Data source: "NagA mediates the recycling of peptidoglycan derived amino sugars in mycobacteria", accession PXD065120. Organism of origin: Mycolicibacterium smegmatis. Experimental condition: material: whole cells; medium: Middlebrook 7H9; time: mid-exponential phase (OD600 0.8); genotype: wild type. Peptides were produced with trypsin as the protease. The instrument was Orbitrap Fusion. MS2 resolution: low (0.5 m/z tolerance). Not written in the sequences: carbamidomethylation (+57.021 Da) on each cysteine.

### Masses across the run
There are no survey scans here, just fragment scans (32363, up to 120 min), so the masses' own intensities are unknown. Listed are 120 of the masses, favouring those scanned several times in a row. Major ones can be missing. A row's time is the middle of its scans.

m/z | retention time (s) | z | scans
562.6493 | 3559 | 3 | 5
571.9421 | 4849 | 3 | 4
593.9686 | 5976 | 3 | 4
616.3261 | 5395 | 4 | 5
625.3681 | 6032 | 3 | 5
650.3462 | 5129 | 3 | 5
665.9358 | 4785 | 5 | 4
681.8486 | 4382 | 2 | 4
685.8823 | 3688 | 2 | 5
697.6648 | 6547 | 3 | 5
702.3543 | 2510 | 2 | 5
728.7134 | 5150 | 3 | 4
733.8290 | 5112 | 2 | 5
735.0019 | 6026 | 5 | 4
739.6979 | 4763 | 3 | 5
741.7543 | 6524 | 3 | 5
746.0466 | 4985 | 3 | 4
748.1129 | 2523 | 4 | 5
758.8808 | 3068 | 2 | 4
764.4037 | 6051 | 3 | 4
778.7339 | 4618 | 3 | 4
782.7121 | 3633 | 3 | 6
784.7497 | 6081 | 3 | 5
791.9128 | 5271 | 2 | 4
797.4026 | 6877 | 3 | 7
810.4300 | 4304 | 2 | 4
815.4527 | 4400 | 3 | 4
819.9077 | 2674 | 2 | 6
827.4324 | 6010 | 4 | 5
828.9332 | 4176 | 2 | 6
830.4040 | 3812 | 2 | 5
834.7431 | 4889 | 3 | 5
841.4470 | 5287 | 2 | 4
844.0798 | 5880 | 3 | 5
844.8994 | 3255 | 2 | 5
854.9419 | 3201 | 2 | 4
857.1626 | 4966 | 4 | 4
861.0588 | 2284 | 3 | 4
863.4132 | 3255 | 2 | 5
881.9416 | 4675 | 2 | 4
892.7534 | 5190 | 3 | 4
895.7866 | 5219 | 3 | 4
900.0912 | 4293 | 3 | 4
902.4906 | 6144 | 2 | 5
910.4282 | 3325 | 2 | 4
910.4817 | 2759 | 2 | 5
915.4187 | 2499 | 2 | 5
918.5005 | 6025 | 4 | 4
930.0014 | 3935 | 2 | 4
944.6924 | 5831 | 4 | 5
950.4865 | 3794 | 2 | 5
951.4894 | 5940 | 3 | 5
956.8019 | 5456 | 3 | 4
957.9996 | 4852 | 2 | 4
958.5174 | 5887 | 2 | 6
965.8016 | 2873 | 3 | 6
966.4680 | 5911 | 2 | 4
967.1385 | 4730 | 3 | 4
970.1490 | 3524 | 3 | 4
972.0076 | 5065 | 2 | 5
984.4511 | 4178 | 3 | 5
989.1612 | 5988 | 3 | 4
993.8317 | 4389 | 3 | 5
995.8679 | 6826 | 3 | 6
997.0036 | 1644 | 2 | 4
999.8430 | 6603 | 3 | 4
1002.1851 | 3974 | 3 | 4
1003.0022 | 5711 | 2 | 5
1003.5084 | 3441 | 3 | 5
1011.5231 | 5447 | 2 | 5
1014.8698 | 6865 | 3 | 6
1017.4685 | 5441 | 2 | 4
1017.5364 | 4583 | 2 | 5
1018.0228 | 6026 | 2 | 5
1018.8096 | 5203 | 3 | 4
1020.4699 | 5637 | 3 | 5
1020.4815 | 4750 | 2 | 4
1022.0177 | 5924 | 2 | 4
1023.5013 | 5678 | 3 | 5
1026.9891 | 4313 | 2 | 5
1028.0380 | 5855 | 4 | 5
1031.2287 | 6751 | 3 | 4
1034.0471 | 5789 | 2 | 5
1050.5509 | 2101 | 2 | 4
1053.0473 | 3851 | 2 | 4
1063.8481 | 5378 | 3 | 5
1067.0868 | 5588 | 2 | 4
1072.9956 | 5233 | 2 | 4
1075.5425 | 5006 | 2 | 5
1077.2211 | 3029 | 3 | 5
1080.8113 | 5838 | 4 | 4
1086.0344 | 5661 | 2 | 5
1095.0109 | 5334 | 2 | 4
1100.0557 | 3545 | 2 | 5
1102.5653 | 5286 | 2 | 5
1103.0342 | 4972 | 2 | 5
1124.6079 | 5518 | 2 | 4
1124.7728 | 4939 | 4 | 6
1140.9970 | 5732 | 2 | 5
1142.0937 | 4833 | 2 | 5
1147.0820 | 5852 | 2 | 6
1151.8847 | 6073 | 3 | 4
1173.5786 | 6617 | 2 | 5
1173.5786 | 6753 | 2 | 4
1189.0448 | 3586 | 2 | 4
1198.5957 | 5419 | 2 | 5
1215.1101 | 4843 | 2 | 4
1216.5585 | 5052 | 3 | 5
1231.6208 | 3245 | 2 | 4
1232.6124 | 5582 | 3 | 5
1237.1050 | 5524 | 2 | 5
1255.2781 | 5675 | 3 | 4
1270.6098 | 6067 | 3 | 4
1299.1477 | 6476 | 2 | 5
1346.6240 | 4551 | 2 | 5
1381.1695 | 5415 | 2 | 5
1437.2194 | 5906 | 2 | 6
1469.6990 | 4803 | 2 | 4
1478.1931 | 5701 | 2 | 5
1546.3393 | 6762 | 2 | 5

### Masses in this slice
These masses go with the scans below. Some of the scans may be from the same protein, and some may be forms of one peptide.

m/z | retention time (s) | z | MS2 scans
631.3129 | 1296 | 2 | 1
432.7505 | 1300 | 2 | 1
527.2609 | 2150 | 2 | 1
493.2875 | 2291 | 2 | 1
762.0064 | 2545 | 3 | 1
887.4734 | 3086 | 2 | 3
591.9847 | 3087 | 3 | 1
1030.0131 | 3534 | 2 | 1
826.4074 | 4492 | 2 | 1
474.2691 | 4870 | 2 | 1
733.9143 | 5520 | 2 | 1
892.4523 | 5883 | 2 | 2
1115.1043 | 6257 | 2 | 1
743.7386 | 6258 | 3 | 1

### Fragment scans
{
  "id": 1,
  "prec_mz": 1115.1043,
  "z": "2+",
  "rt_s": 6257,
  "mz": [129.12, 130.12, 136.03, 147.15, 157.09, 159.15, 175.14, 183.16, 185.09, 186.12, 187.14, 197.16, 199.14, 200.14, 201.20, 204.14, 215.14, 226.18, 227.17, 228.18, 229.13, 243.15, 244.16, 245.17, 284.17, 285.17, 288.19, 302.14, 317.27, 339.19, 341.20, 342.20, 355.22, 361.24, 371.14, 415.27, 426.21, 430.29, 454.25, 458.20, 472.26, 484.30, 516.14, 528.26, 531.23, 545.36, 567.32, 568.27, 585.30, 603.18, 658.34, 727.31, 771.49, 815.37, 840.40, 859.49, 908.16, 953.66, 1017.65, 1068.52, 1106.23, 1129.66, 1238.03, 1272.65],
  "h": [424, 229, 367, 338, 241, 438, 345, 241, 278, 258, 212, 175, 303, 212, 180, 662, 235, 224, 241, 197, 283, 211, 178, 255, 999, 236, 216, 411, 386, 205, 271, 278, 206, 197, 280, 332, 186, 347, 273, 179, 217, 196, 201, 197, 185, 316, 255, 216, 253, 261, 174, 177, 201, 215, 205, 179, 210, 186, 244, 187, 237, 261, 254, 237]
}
Fragment ions: 147.15 y1 +K; 204.14 y2 +G; 317.27 y3 +L; 430.29 y4 +L; 545.36 y5 +D; 658.34 y6 +I; 771.49 y7 +L; 908.16 y16^2+; 302.14 b3 +STI; 415.27 b4 +L; 1272.65 b12; 129.12 y1-H2O; 284.17 b3-H2O; 484.30 b5-H2O; 585.30 b6-H2O; 1106.23 precursor-H2O^2+; 159.15 imm W
Rank 1: STILSTEPDKAEWLIDLLGK (0.99)
Source protein: Restriction endonuclease (MSMEG_3214, A0QX90)

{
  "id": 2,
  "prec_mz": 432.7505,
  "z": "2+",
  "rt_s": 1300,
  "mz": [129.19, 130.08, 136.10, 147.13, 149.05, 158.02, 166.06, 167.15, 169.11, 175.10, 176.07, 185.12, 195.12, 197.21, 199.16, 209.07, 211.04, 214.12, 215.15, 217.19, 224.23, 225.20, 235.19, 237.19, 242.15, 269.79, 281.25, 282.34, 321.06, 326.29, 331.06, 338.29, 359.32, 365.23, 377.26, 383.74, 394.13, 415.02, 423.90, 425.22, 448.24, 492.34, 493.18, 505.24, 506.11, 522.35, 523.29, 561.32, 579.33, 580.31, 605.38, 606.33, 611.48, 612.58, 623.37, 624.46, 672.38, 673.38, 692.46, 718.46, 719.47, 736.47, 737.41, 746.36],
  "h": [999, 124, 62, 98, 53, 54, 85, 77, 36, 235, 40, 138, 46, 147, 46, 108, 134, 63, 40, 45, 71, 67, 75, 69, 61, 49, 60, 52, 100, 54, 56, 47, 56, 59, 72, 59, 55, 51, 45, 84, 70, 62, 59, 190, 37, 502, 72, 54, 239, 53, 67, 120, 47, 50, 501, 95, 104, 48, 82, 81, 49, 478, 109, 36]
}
Fragment ions: 175.10 y1 +R; 338.29 y2 +Y; 425.22 y3 +S; 522.35 y4 +P; 623.37 y5 +T; 736.47 y6 +L; 242.15 b2 +KL; 505.24 y4-NH3; 605.38 y5-H2O; 606.33 y5-NH3; 718.46 y6-H2O; 224.23 b2-H2O; 326.29 b3-NH3; 672.38 b6-H2O; 136.10 imm Y; 506.11 y4-NH3 iso1; 523.29 y4 iso1; 624.46 y5 iso1; 737.41 y6 iso1
Rank 1: KLTPSYR (0.99)
Source protein: Monooxygenase (MSMEG_1030, A0QR91)

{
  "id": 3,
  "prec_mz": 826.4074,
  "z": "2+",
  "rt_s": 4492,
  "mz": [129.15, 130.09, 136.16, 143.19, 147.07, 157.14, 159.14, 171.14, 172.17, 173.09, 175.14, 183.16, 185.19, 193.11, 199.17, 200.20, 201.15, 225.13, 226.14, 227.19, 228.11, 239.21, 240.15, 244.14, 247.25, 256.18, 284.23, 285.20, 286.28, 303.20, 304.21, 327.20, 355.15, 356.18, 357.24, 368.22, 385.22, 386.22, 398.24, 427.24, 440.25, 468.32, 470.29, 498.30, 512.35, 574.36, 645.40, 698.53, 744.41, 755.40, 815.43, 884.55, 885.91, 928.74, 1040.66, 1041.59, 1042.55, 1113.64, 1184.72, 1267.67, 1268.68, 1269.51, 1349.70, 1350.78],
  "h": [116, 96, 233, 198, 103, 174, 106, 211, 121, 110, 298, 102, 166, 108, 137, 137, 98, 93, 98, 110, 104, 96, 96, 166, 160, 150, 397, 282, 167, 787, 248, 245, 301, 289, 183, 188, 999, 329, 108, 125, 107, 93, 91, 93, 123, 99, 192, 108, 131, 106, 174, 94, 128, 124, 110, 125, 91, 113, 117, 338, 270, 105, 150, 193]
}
Fragment ions: 175.14 y1 +R; 303.20 y2 +Q; 1267.67 y10; 385.22 b3 +RLD; 698.53 b6 +PSE; 1349.70 b11; 157.14 y1-H2O; 368.22 b3-NH3; 129.15 a1; 386.22 b3 iso1; 1268.68 y10 iso1
Rank 1: RLDPSEFEFLDQR (0.90)
Source protein: Monooxygenase (MSMEG_1030, A0QR91)

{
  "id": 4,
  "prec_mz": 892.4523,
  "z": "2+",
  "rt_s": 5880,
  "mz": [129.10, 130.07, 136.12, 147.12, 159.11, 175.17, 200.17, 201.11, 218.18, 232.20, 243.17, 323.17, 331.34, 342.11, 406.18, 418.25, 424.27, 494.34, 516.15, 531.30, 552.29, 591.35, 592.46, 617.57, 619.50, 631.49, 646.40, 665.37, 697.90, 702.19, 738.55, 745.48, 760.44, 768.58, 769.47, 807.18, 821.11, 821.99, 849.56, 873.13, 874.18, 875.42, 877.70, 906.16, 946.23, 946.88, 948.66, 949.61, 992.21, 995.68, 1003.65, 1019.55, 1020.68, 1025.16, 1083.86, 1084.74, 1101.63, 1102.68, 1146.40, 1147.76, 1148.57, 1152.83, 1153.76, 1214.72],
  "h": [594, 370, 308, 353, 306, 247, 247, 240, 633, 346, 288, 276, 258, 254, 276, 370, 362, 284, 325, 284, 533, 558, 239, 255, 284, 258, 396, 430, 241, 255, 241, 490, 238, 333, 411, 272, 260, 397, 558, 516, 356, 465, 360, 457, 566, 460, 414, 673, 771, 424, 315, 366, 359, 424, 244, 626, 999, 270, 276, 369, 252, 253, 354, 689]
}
Fragment ions: 175.17 y1 +R; 232.20 y2 +G; 418.25 y3 +W; 531.30 y4 +L; 646.40 y5 +D; 745.48 y6 +V; 1101.63 y9 +EQV; 1214.72 y10 +I; 323.17 b3-H2O; 424.27 b4-H2O; 552.29 b5-H2O; 665.37 b6-H2O; 159.11 imm W; 1102.68 y9 iso1
Rank 1: EPNTQIEQVVDLWGR (0.99)
Source protein: Pup--protein ligase (pafA, A0QZ42)

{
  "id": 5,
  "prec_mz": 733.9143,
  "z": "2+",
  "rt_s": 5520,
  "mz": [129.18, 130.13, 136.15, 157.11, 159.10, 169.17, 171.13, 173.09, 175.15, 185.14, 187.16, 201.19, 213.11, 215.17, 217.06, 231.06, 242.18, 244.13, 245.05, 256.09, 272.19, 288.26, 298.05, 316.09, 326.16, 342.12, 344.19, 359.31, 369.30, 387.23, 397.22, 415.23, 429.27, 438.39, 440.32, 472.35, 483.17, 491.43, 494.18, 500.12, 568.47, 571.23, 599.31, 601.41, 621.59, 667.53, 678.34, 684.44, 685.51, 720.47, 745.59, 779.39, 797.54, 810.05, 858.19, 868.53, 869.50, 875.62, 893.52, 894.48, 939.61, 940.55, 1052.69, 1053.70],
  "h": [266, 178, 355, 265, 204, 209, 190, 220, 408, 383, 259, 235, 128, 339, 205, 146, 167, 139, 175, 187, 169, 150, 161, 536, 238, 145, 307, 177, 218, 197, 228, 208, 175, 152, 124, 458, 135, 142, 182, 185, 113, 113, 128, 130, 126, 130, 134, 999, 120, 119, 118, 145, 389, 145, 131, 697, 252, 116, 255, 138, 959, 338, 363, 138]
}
Fragment ions: 175.15 y1 +R; 288.26 y2 +I; 359.31 y3 +A; 472.35 y4 +I; 684.44 y6 +PD; 797.54 y7 +L; 868.53 y8 +A; 939.61 y9 +A; 1052.69 y10 +L; 215.17 b2 +VD; 344.19 b3 +E; 415.23 b4 +A; 599.31 b6 +LA; 157.11 y1-H2O; 326.16 b3-H2O; 397.22 b4-H2O; 187.16 a2; 316.09 a3; 387.23 a4; 685.51 y6 iso1; 869.50 y8 iso1; 940.55 y9 iso1; 1053.70 y10 iso1
Rank 1: VDEALAALPDIAIR (0.99)
Source protein: Restriction endonuclease (MSMEG_3214, A0QX90)

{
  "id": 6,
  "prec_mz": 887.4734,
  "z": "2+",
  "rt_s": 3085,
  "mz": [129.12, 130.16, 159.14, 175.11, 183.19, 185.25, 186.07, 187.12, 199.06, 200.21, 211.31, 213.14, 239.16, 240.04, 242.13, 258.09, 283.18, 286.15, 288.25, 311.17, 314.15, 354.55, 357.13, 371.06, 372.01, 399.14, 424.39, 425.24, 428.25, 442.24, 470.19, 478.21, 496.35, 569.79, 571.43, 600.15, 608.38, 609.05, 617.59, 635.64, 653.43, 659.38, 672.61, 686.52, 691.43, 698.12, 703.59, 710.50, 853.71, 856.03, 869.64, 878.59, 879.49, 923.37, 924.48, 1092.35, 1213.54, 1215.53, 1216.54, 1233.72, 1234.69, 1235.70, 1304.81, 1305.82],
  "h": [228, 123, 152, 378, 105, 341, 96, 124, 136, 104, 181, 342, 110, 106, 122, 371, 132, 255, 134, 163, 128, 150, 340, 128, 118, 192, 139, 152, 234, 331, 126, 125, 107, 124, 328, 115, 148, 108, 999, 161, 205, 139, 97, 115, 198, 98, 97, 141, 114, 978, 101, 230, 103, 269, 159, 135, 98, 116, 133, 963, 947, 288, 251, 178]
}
Fragment ions: 175.11 y1 +R; 288.25 y2 +L; 571.43 y4 +PW; 923.37 y7 +HTN; 1233.72 y11; 617.59 y11^2+; 1304.81 y12 +A; 213.14 b2 +IV; 399.14 b4 +AD; 470.19 b5 +A; 1216.54 y11-NH3; 185.25 a2; 442.24 a5; 878.59 precursor-H2O^2+; 159.14 imm W; 924.48 y7 iso1; 1305.82 y12 iso1
Rank 1: IVADAAPGGVHTNPWLR (0.99)
Source protein: Restriction endonuclease (MSMEG_3214, A0QX90)

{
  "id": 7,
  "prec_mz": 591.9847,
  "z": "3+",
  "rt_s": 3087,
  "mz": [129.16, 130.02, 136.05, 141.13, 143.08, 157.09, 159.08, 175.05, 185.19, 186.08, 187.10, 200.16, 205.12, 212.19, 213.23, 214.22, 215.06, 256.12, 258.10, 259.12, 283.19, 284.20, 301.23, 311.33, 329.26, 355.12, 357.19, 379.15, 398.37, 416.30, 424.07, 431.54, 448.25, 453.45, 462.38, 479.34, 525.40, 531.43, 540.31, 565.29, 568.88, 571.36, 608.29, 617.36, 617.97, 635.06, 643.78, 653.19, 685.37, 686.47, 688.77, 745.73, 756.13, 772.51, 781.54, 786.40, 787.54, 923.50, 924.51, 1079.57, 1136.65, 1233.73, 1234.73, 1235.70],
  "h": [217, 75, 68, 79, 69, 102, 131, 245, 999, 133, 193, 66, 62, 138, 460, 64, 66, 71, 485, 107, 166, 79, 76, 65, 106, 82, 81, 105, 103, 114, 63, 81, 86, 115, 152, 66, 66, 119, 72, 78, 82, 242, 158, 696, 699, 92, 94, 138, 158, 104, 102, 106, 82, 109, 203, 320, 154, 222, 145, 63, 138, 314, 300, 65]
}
Same neutral mass as scan 6, in a different charge state and at about the same time. Recurring here: that scan's b2, y1, y4, y7, y11 and y11^2+.
Fragment ions: 175.05 y1 +R; 571.36 y4 +PWL; 685.37 y5 +N; 786.40 y6 +T; 923.50 y7 +H; 462.38 y7^2+; 1079.57 y9 +GV; 540.31 y9^2+; 1136.65 y10 +G; 568.88 y10^2+; 1233.73 y11 +P; 617.36 y11^2+; 653.19 y12^2+ +A; 688.77 y13^2+ +A; 745.73 y14^2+ +D; 781.54 y15^2+ +A; 213.23 b2 +IV; 200.16 b4^2+ +AD; 157.09 y1-H2O; 531.43 y9-H2O^2+; 772.51 y15-H2O^2+; 185.19 a2; 256.12 a3; 159.08 imm W; 787.54 y6 iso1; 924.51 y7 iso1; 1234.73 y11 iso1
Rank 1: IVADAAPGGVHTNPWLR (0.99)
Source protein: Restriction endonuclease (MSMEG_3214, A0QX90)

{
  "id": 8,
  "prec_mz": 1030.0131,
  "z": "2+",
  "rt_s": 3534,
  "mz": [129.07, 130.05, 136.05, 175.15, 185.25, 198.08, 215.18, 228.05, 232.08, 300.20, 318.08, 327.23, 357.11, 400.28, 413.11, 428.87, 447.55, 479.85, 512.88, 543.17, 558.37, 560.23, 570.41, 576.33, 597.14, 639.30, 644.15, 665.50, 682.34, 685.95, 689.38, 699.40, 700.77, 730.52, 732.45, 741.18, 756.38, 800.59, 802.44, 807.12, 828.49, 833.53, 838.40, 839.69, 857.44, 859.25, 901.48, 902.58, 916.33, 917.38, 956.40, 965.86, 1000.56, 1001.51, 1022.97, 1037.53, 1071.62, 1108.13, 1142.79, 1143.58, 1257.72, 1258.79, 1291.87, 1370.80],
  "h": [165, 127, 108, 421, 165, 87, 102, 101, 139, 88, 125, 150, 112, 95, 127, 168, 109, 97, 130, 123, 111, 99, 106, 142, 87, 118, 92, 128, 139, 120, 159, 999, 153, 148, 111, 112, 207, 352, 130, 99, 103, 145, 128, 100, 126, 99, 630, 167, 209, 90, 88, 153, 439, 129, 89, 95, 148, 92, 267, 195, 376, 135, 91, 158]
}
Fragment ions: 175.15 y1 +R; 699.40 y6; 800.59 y7 +T; 901.48 y8 +T; 1000.56 y9 +V; 1071.62 y10 +A; 1142.79 y11 +A; 1257.72 y12 +D; 1370.80 y13 +I; 685.95 y13^2+; 215.18 b2 +IT; 560.23 b5 +TDE; 689.38 b6 +E; 802.44 b7 +I; 902.58 y8 iso1; 1001.51 y9 iso1; 1258.79 y12 iso1
Rank 1: ITTDEEIDAAVTTPPQTTR (0.99)
Source protein: Pup--protein ligase (pafA, A0QZ42)

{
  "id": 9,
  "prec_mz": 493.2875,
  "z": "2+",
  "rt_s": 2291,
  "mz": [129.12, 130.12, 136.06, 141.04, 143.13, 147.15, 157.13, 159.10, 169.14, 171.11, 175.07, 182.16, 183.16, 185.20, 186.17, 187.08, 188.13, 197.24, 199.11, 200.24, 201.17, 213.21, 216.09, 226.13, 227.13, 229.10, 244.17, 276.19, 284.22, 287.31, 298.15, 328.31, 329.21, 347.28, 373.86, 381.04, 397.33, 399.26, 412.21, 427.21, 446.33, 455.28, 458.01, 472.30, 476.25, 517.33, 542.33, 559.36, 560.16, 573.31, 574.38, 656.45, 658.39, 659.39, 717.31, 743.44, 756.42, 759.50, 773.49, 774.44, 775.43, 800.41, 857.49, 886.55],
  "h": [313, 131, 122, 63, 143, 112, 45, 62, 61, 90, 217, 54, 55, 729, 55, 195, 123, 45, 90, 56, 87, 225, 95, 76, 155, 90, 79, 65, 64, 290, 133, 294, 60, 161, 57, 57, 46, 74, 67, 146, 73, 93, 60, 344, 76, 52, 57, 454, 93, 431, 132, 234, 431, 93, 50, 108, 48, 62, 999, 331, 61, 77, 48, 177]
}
Fragment ions: 175.07 y1 +R; 276.19 y2 +T; 472.30 y4 +PV; 559.36 y5 +S; 658.39 y6 +V; 773.49 y7 +D; 886.55 y8 +L; 213.21 b2 +VL; 328.31 b3 +D; 427.21 b4 +V; 157.13 y1-H2O; 455.28 y4-NH3; 542.33 y5-NH3; 756.42 y7-NH3; 185.20 a2; 399.26 a4; 659.39 y6 iso1; 774.44 y7 iso1
Rank 1: VLDVSPVTR (0.99)
Source protein: Restriction endonuclease (MSMEG_3214, A0QX90)

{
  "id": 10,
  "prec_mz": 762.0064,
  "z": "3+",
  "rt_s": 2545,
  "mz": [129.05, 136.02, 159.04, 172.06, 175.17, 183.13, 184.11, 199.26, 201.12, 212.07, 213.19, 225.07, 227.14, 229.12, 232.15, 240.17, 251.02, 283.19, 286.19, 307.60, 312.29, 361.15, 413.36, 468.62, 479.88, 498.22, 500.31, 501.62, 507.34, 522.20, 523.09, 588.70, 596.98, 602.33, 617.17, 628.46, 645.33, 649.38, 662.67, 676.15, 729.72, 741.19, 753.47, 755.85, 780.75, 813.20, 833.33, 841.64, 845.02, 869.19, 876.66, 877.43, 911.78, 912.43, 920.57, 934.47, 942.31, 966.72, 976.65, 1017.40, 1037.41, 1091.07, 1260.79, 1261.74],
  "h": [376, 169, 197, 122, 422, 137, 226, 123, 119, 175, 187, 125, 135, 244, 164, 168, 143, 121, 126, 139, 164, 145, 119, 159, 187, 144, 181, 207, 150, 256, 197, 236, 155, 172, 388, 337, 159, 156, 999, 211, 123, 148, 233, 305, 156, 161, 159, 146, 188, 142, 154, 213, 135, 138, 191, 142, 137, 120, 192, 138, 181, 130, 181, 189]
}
Fragment ions: 175.17 y1 +R; 500.31 y4 +LIV; 602.33 y9^2+; 1260.79 y10 +G; 755.85 y12^2+ +SY; 813.20 y13^2+ +N; 841.64 y14^2+ +G; 920.57 y16^2+ +SA; 229.12 b2 +NN; 212.07 b2-NH3; 201.12 a2; 136.02 imm Y
Rank 1: NNTDSAGNSYGCHENYLIVR (0.99)
Source protein: Pup--protein ligase (pafA, A0QZ42)

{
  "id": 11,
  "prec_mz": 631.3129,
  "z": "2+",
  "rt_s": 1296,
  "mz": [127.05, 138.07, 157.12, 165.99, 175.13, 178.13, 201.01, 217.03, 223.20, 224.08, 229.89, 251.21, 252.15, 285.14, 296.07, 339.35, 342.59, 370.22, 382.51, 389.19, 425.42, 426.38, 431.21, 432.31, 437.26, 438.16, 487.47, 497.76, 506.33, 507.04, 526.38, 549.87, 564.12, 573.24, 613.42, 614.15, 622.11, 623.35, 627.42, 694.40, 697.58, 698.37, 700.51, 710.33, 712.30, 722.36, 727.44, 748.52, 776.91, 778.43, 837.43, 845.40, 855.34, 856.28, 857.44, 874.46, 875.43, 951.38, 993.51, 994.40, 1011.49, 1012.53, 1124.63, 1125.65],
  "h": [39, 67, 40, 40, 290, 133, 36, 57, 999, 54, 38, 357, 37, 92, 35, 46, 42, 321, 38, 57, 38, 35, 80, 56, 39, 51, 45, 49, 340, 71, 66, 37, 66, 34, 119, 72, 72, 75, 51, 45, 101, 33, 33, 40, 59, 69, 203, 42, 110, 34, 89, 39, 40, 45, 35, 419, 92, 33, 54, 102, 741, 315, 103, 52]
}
Fragment ions: 175.13 y1 +R; 389.19 y3 +VD; 526.38 y4 +H; 613.42 y5 +S; 727.44 y6 +N; 874.46 y7 +F; 1011.49 y8 +H; 506.33 y8^2+; 1124.63 y9 +I; 251.21 b2 +HI; 157.12 y1-H2O; 710.33 y6-NH3; 993.51 y8-H2O; 994.40 y8-NH3; 370.22 b3-H2O; 223.20 a2; 875.43 y7 iso1; 1012.53 y8 iso1; 1125.65 y9 iso1
Rank 1: HIHFNSHVDR (0.99)
Source protein: Monooxygenase (MSMEG_1030, A0QR91)

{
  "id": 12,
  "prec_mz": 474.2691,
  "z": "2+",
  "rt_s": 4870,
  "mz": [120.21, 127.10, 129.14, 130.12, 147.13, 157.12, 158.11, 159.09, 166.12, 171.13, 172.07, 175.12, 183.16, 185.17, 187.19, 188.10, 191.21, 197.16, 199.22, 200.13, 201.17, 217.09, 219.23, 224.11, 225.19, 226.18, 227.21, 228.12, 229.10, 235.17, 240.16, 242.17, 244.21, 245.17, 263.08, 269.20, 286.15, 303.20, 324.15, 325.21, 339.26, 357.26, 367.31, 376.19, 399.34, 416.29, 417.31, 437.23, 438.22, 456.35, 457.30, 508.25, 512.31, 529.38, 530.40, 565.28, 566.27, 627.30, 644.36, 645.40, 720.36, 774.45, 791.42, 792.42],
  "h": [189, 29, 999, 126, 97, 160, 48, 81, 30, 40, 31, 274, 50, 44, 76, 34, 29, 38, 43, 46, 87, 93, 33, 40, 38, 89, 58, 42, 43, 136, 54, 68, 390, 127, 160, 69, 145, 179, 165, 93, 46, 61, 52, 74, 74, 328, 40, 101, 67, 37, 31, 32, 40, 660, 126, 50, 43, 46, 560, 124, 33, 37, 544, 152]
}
Fragment ions: 175.12 y1 +R; 303.20 y2 +Q; 416.29 y3 +L; 529.38 y4 +L; 644.36 y5 +D; 791.42 y6 +F; 157.12 b2 +GV; 645.40 b6; 399.34 y3-NH3; 512.31 y4-NH3; 774.45 y6-NH3; 129.14 a2; 286.15 b3-H2O or y2-NH3; 120.21 imm F; 417.31 y3 iso1; 530.40 y4 iso1; 792.42 y6 iso1
Rank 1: GVFDLLQR (0.99)
Source protein: Pup--protein ligase (pafA, A0QZ42)

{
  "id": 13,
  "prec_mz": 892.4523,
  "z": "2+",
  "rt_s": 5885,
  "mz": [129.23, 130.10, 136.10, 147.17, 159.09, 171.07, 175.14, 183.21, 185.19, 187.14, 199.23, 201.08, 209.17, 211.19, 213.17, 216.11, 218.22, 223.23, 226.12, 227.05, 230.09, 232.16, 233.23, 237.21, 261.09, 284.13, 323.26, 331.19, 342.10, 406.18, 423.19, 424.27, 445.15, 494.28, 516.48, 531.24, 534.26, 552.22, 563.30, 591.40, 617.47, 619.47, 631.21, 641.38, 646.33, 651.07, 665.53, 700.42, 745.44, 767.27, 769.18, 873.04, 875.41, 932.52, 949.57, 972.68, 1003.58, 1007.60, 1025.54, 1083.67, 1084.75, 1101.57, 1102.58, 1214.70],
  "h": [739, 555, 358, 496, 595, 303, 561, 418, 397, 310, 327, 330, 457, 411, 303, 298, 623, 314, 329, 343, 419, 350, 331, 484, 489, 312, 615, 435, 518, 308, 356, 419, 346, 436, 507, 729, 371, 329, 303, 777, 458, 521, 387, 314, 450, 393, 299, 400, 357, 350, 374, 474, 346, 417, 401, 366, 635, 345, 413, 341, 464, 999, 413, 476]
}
The same precursor as scan 4 and at about the same time. Recurring here: that scan's y1, y2, y4, y5, y6, y9 and y10.
Fragment ions: 175.14 y1 +R; 232.16 y2 +G; 531.24 y4 +LW; 646.33 y5 +D; 745.44 y6 +V; 972.68 y8 +QV; 1101.57 y9 +E; 1214.70 y10 +I; 227.05 b2 +EP; 552.22 b5-H2O; 665.53 b6-H2O; 159.09 imm W; 1102.58 y9 iso1
Rank 1: EPNTQIEQVVDLWGR (0.99)
Source protein: Pup--protein ligase (pafA, A0QZ42)

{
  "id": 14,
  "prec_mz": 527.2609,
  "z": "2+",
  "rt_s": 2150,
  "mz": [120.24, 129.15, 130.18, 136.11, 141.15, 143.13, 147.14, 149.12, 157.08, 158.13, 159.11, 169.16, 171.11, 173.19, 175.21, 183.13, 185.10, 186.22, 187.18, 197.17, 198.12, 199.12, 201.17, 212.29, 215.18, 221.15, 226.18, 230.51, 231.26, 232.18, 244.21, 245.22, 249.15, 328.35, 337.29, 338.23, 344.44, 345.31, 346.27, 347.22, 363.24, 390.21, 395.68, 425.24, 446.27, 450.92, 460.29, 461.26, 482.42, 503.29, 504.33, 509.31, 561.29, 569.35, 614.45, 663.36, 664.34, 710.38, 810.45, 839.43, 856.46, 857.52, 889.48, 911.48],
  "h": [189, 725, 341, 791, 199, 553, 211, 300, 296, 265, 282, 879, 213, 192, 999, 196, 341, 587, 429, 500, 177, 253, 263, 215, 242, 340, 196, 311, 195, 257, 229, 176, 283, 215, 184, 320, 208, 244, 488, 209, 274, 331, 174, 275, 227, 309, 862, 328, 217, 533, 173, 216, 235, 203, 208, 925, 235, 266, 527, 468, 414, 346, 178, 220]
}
Fragment ions: 175.21 y1 +R; 390.21 y3 +SQ; 503.29 y4 +L; 663.36 y5 +C; 810.45 y6 +F; 911.48 y7 +T; 143.13 b2 +AA; 244.21 b3 +T; 157.08 y1-H2O; 226.18 b3-H2O; 363.24 a4; 120.24 imm F; 504.33 y4 iso1
Rank 1: AATFCLSQR (0.99)
Source protein: Pup--protein ligase (pafA, A0QZ42)

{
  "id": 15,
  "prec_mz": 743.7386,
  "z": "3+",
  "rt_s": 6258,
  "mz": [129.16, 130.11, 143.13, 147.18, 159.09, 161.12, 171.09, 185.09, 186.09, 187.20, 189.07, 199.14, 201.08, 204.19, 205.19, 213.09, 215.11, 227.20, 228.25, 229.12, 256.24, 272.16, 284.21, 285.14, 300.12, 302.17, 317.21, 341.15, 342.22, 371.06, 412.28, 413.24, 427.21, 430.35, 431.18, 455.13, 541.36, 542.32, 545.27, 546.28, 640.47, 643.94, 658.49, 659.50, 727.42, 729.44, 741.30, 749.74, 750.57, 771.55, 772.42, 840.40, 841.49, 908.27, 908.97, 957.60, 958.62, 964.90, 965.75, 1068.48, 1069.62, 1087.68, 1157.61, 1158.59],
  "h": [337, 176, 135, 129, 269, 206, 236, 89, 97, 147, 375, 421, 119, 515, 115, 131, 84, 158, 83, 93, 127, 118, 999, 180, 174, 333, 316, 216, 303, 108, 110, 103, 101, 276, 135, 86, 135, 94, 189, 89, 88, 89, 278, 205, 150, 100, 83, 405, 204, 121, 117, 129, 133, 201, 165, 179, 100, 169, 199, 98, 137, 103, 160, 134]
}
The same neutral mass as scan 1, at another charge and at about the same time. The peaks in common include scan 1's y1, y2, y3, y4, y5, y6, y7 and y16^2+.
Fragment ions: 147.18 y1 +K; 204.19 y2 +G; 317.21 y3 +L; 430.35 y4 +L; 545.27 y5 +D; 658.49 y6 +I; 771.55 y7 +L; 957.60 y8 +W; 1157.61 y10 +AE; 749.74 y13^2+ +PDK; 908.27 y16^2+ +STE; 189.07 b2 +ST; 302.17 b3 +I; 129.16 y1-H2O; 186.09 y2-H2O; 412.28 y4-H2O; 1069.62 y9-NH3; 171.09 b2-H2O; 284.21 b3-H2O; 161.12 a2; 159.09 imm W; 546.28 y5 iso1; 958.62 y8 iso1; 1158.59 y10 iso1
Rank 1: STILSTEPDKAEWLIDLLGK (0.99)
Source protein: Restriction endonuclease (MSMEG_3214, A0QX90)

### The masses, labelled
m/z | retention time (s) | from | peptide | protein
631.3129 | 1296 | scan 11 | HIHFNSHVDR | Monooxygenase (A0QR91)
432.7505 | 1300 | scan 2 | KLTPSYR | Monooxygenase (A0QR91)
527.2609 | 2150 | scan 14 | AATFCLSQR | pafA
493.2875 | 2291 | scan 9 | VLDVSPVTR | Restriction endonuclease (A0QX90)
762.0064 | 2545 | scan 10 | NNTDSAGNSYGCHENYLIVR | pafA
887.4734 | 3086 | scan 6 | IVADAAPGGVHTNPWLR | Restriction endonuclease (A0QX90)
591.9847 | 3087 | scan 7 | IVADAAPGGVHTNPWLR | Restriction endonuclease (A0QX90)
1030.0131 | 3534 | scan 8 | ITTDEEIDAAVTTPPQTTR | pafA
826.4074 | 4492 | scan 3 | RLDPSEFEFLDQR | Monooxygenase (A0QR91)
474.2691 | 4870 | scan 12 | GVFDLLQR | pafA
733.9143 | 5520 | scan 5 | VDEALAALPDIAIR | Restriction endonuclease (A0QX90)
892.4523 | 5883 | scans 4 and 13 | EPNTQIEQVVDLWGR | pafA
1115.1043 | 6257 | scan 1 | STILSTEPDKAEWLIDLLGK | Restriction endonuclease (A0QX90)
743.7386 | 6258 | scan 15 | STILSTEPDKAEWLIDLLGK | Restriction endonuclease (A0QX90)

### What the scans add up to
- Scans 1, 5, 6, 7, 9 and 15: 4 peptides of Restriction endonuclease (MSMEG_3214, A0QX90). These scans cover residues 18-34, 204-223, 274-287 and 308-316 of its 330 residues.
- Scans 2, 3 and 11: 3 peptides of Monooxygenase (MSMEG_1030, A0QR91). These scans cover residues 102-111, 282-288 and 482-494 of its 499 residues.
- Scans 4, 8, 10, 12, 13 and 14: 5 peptides of Pup--protein ligase (pafA, A0QZ42). These scans cover residues 111-130, 163-171, 294-308, 365-372 and 379-397 of its 452 residues.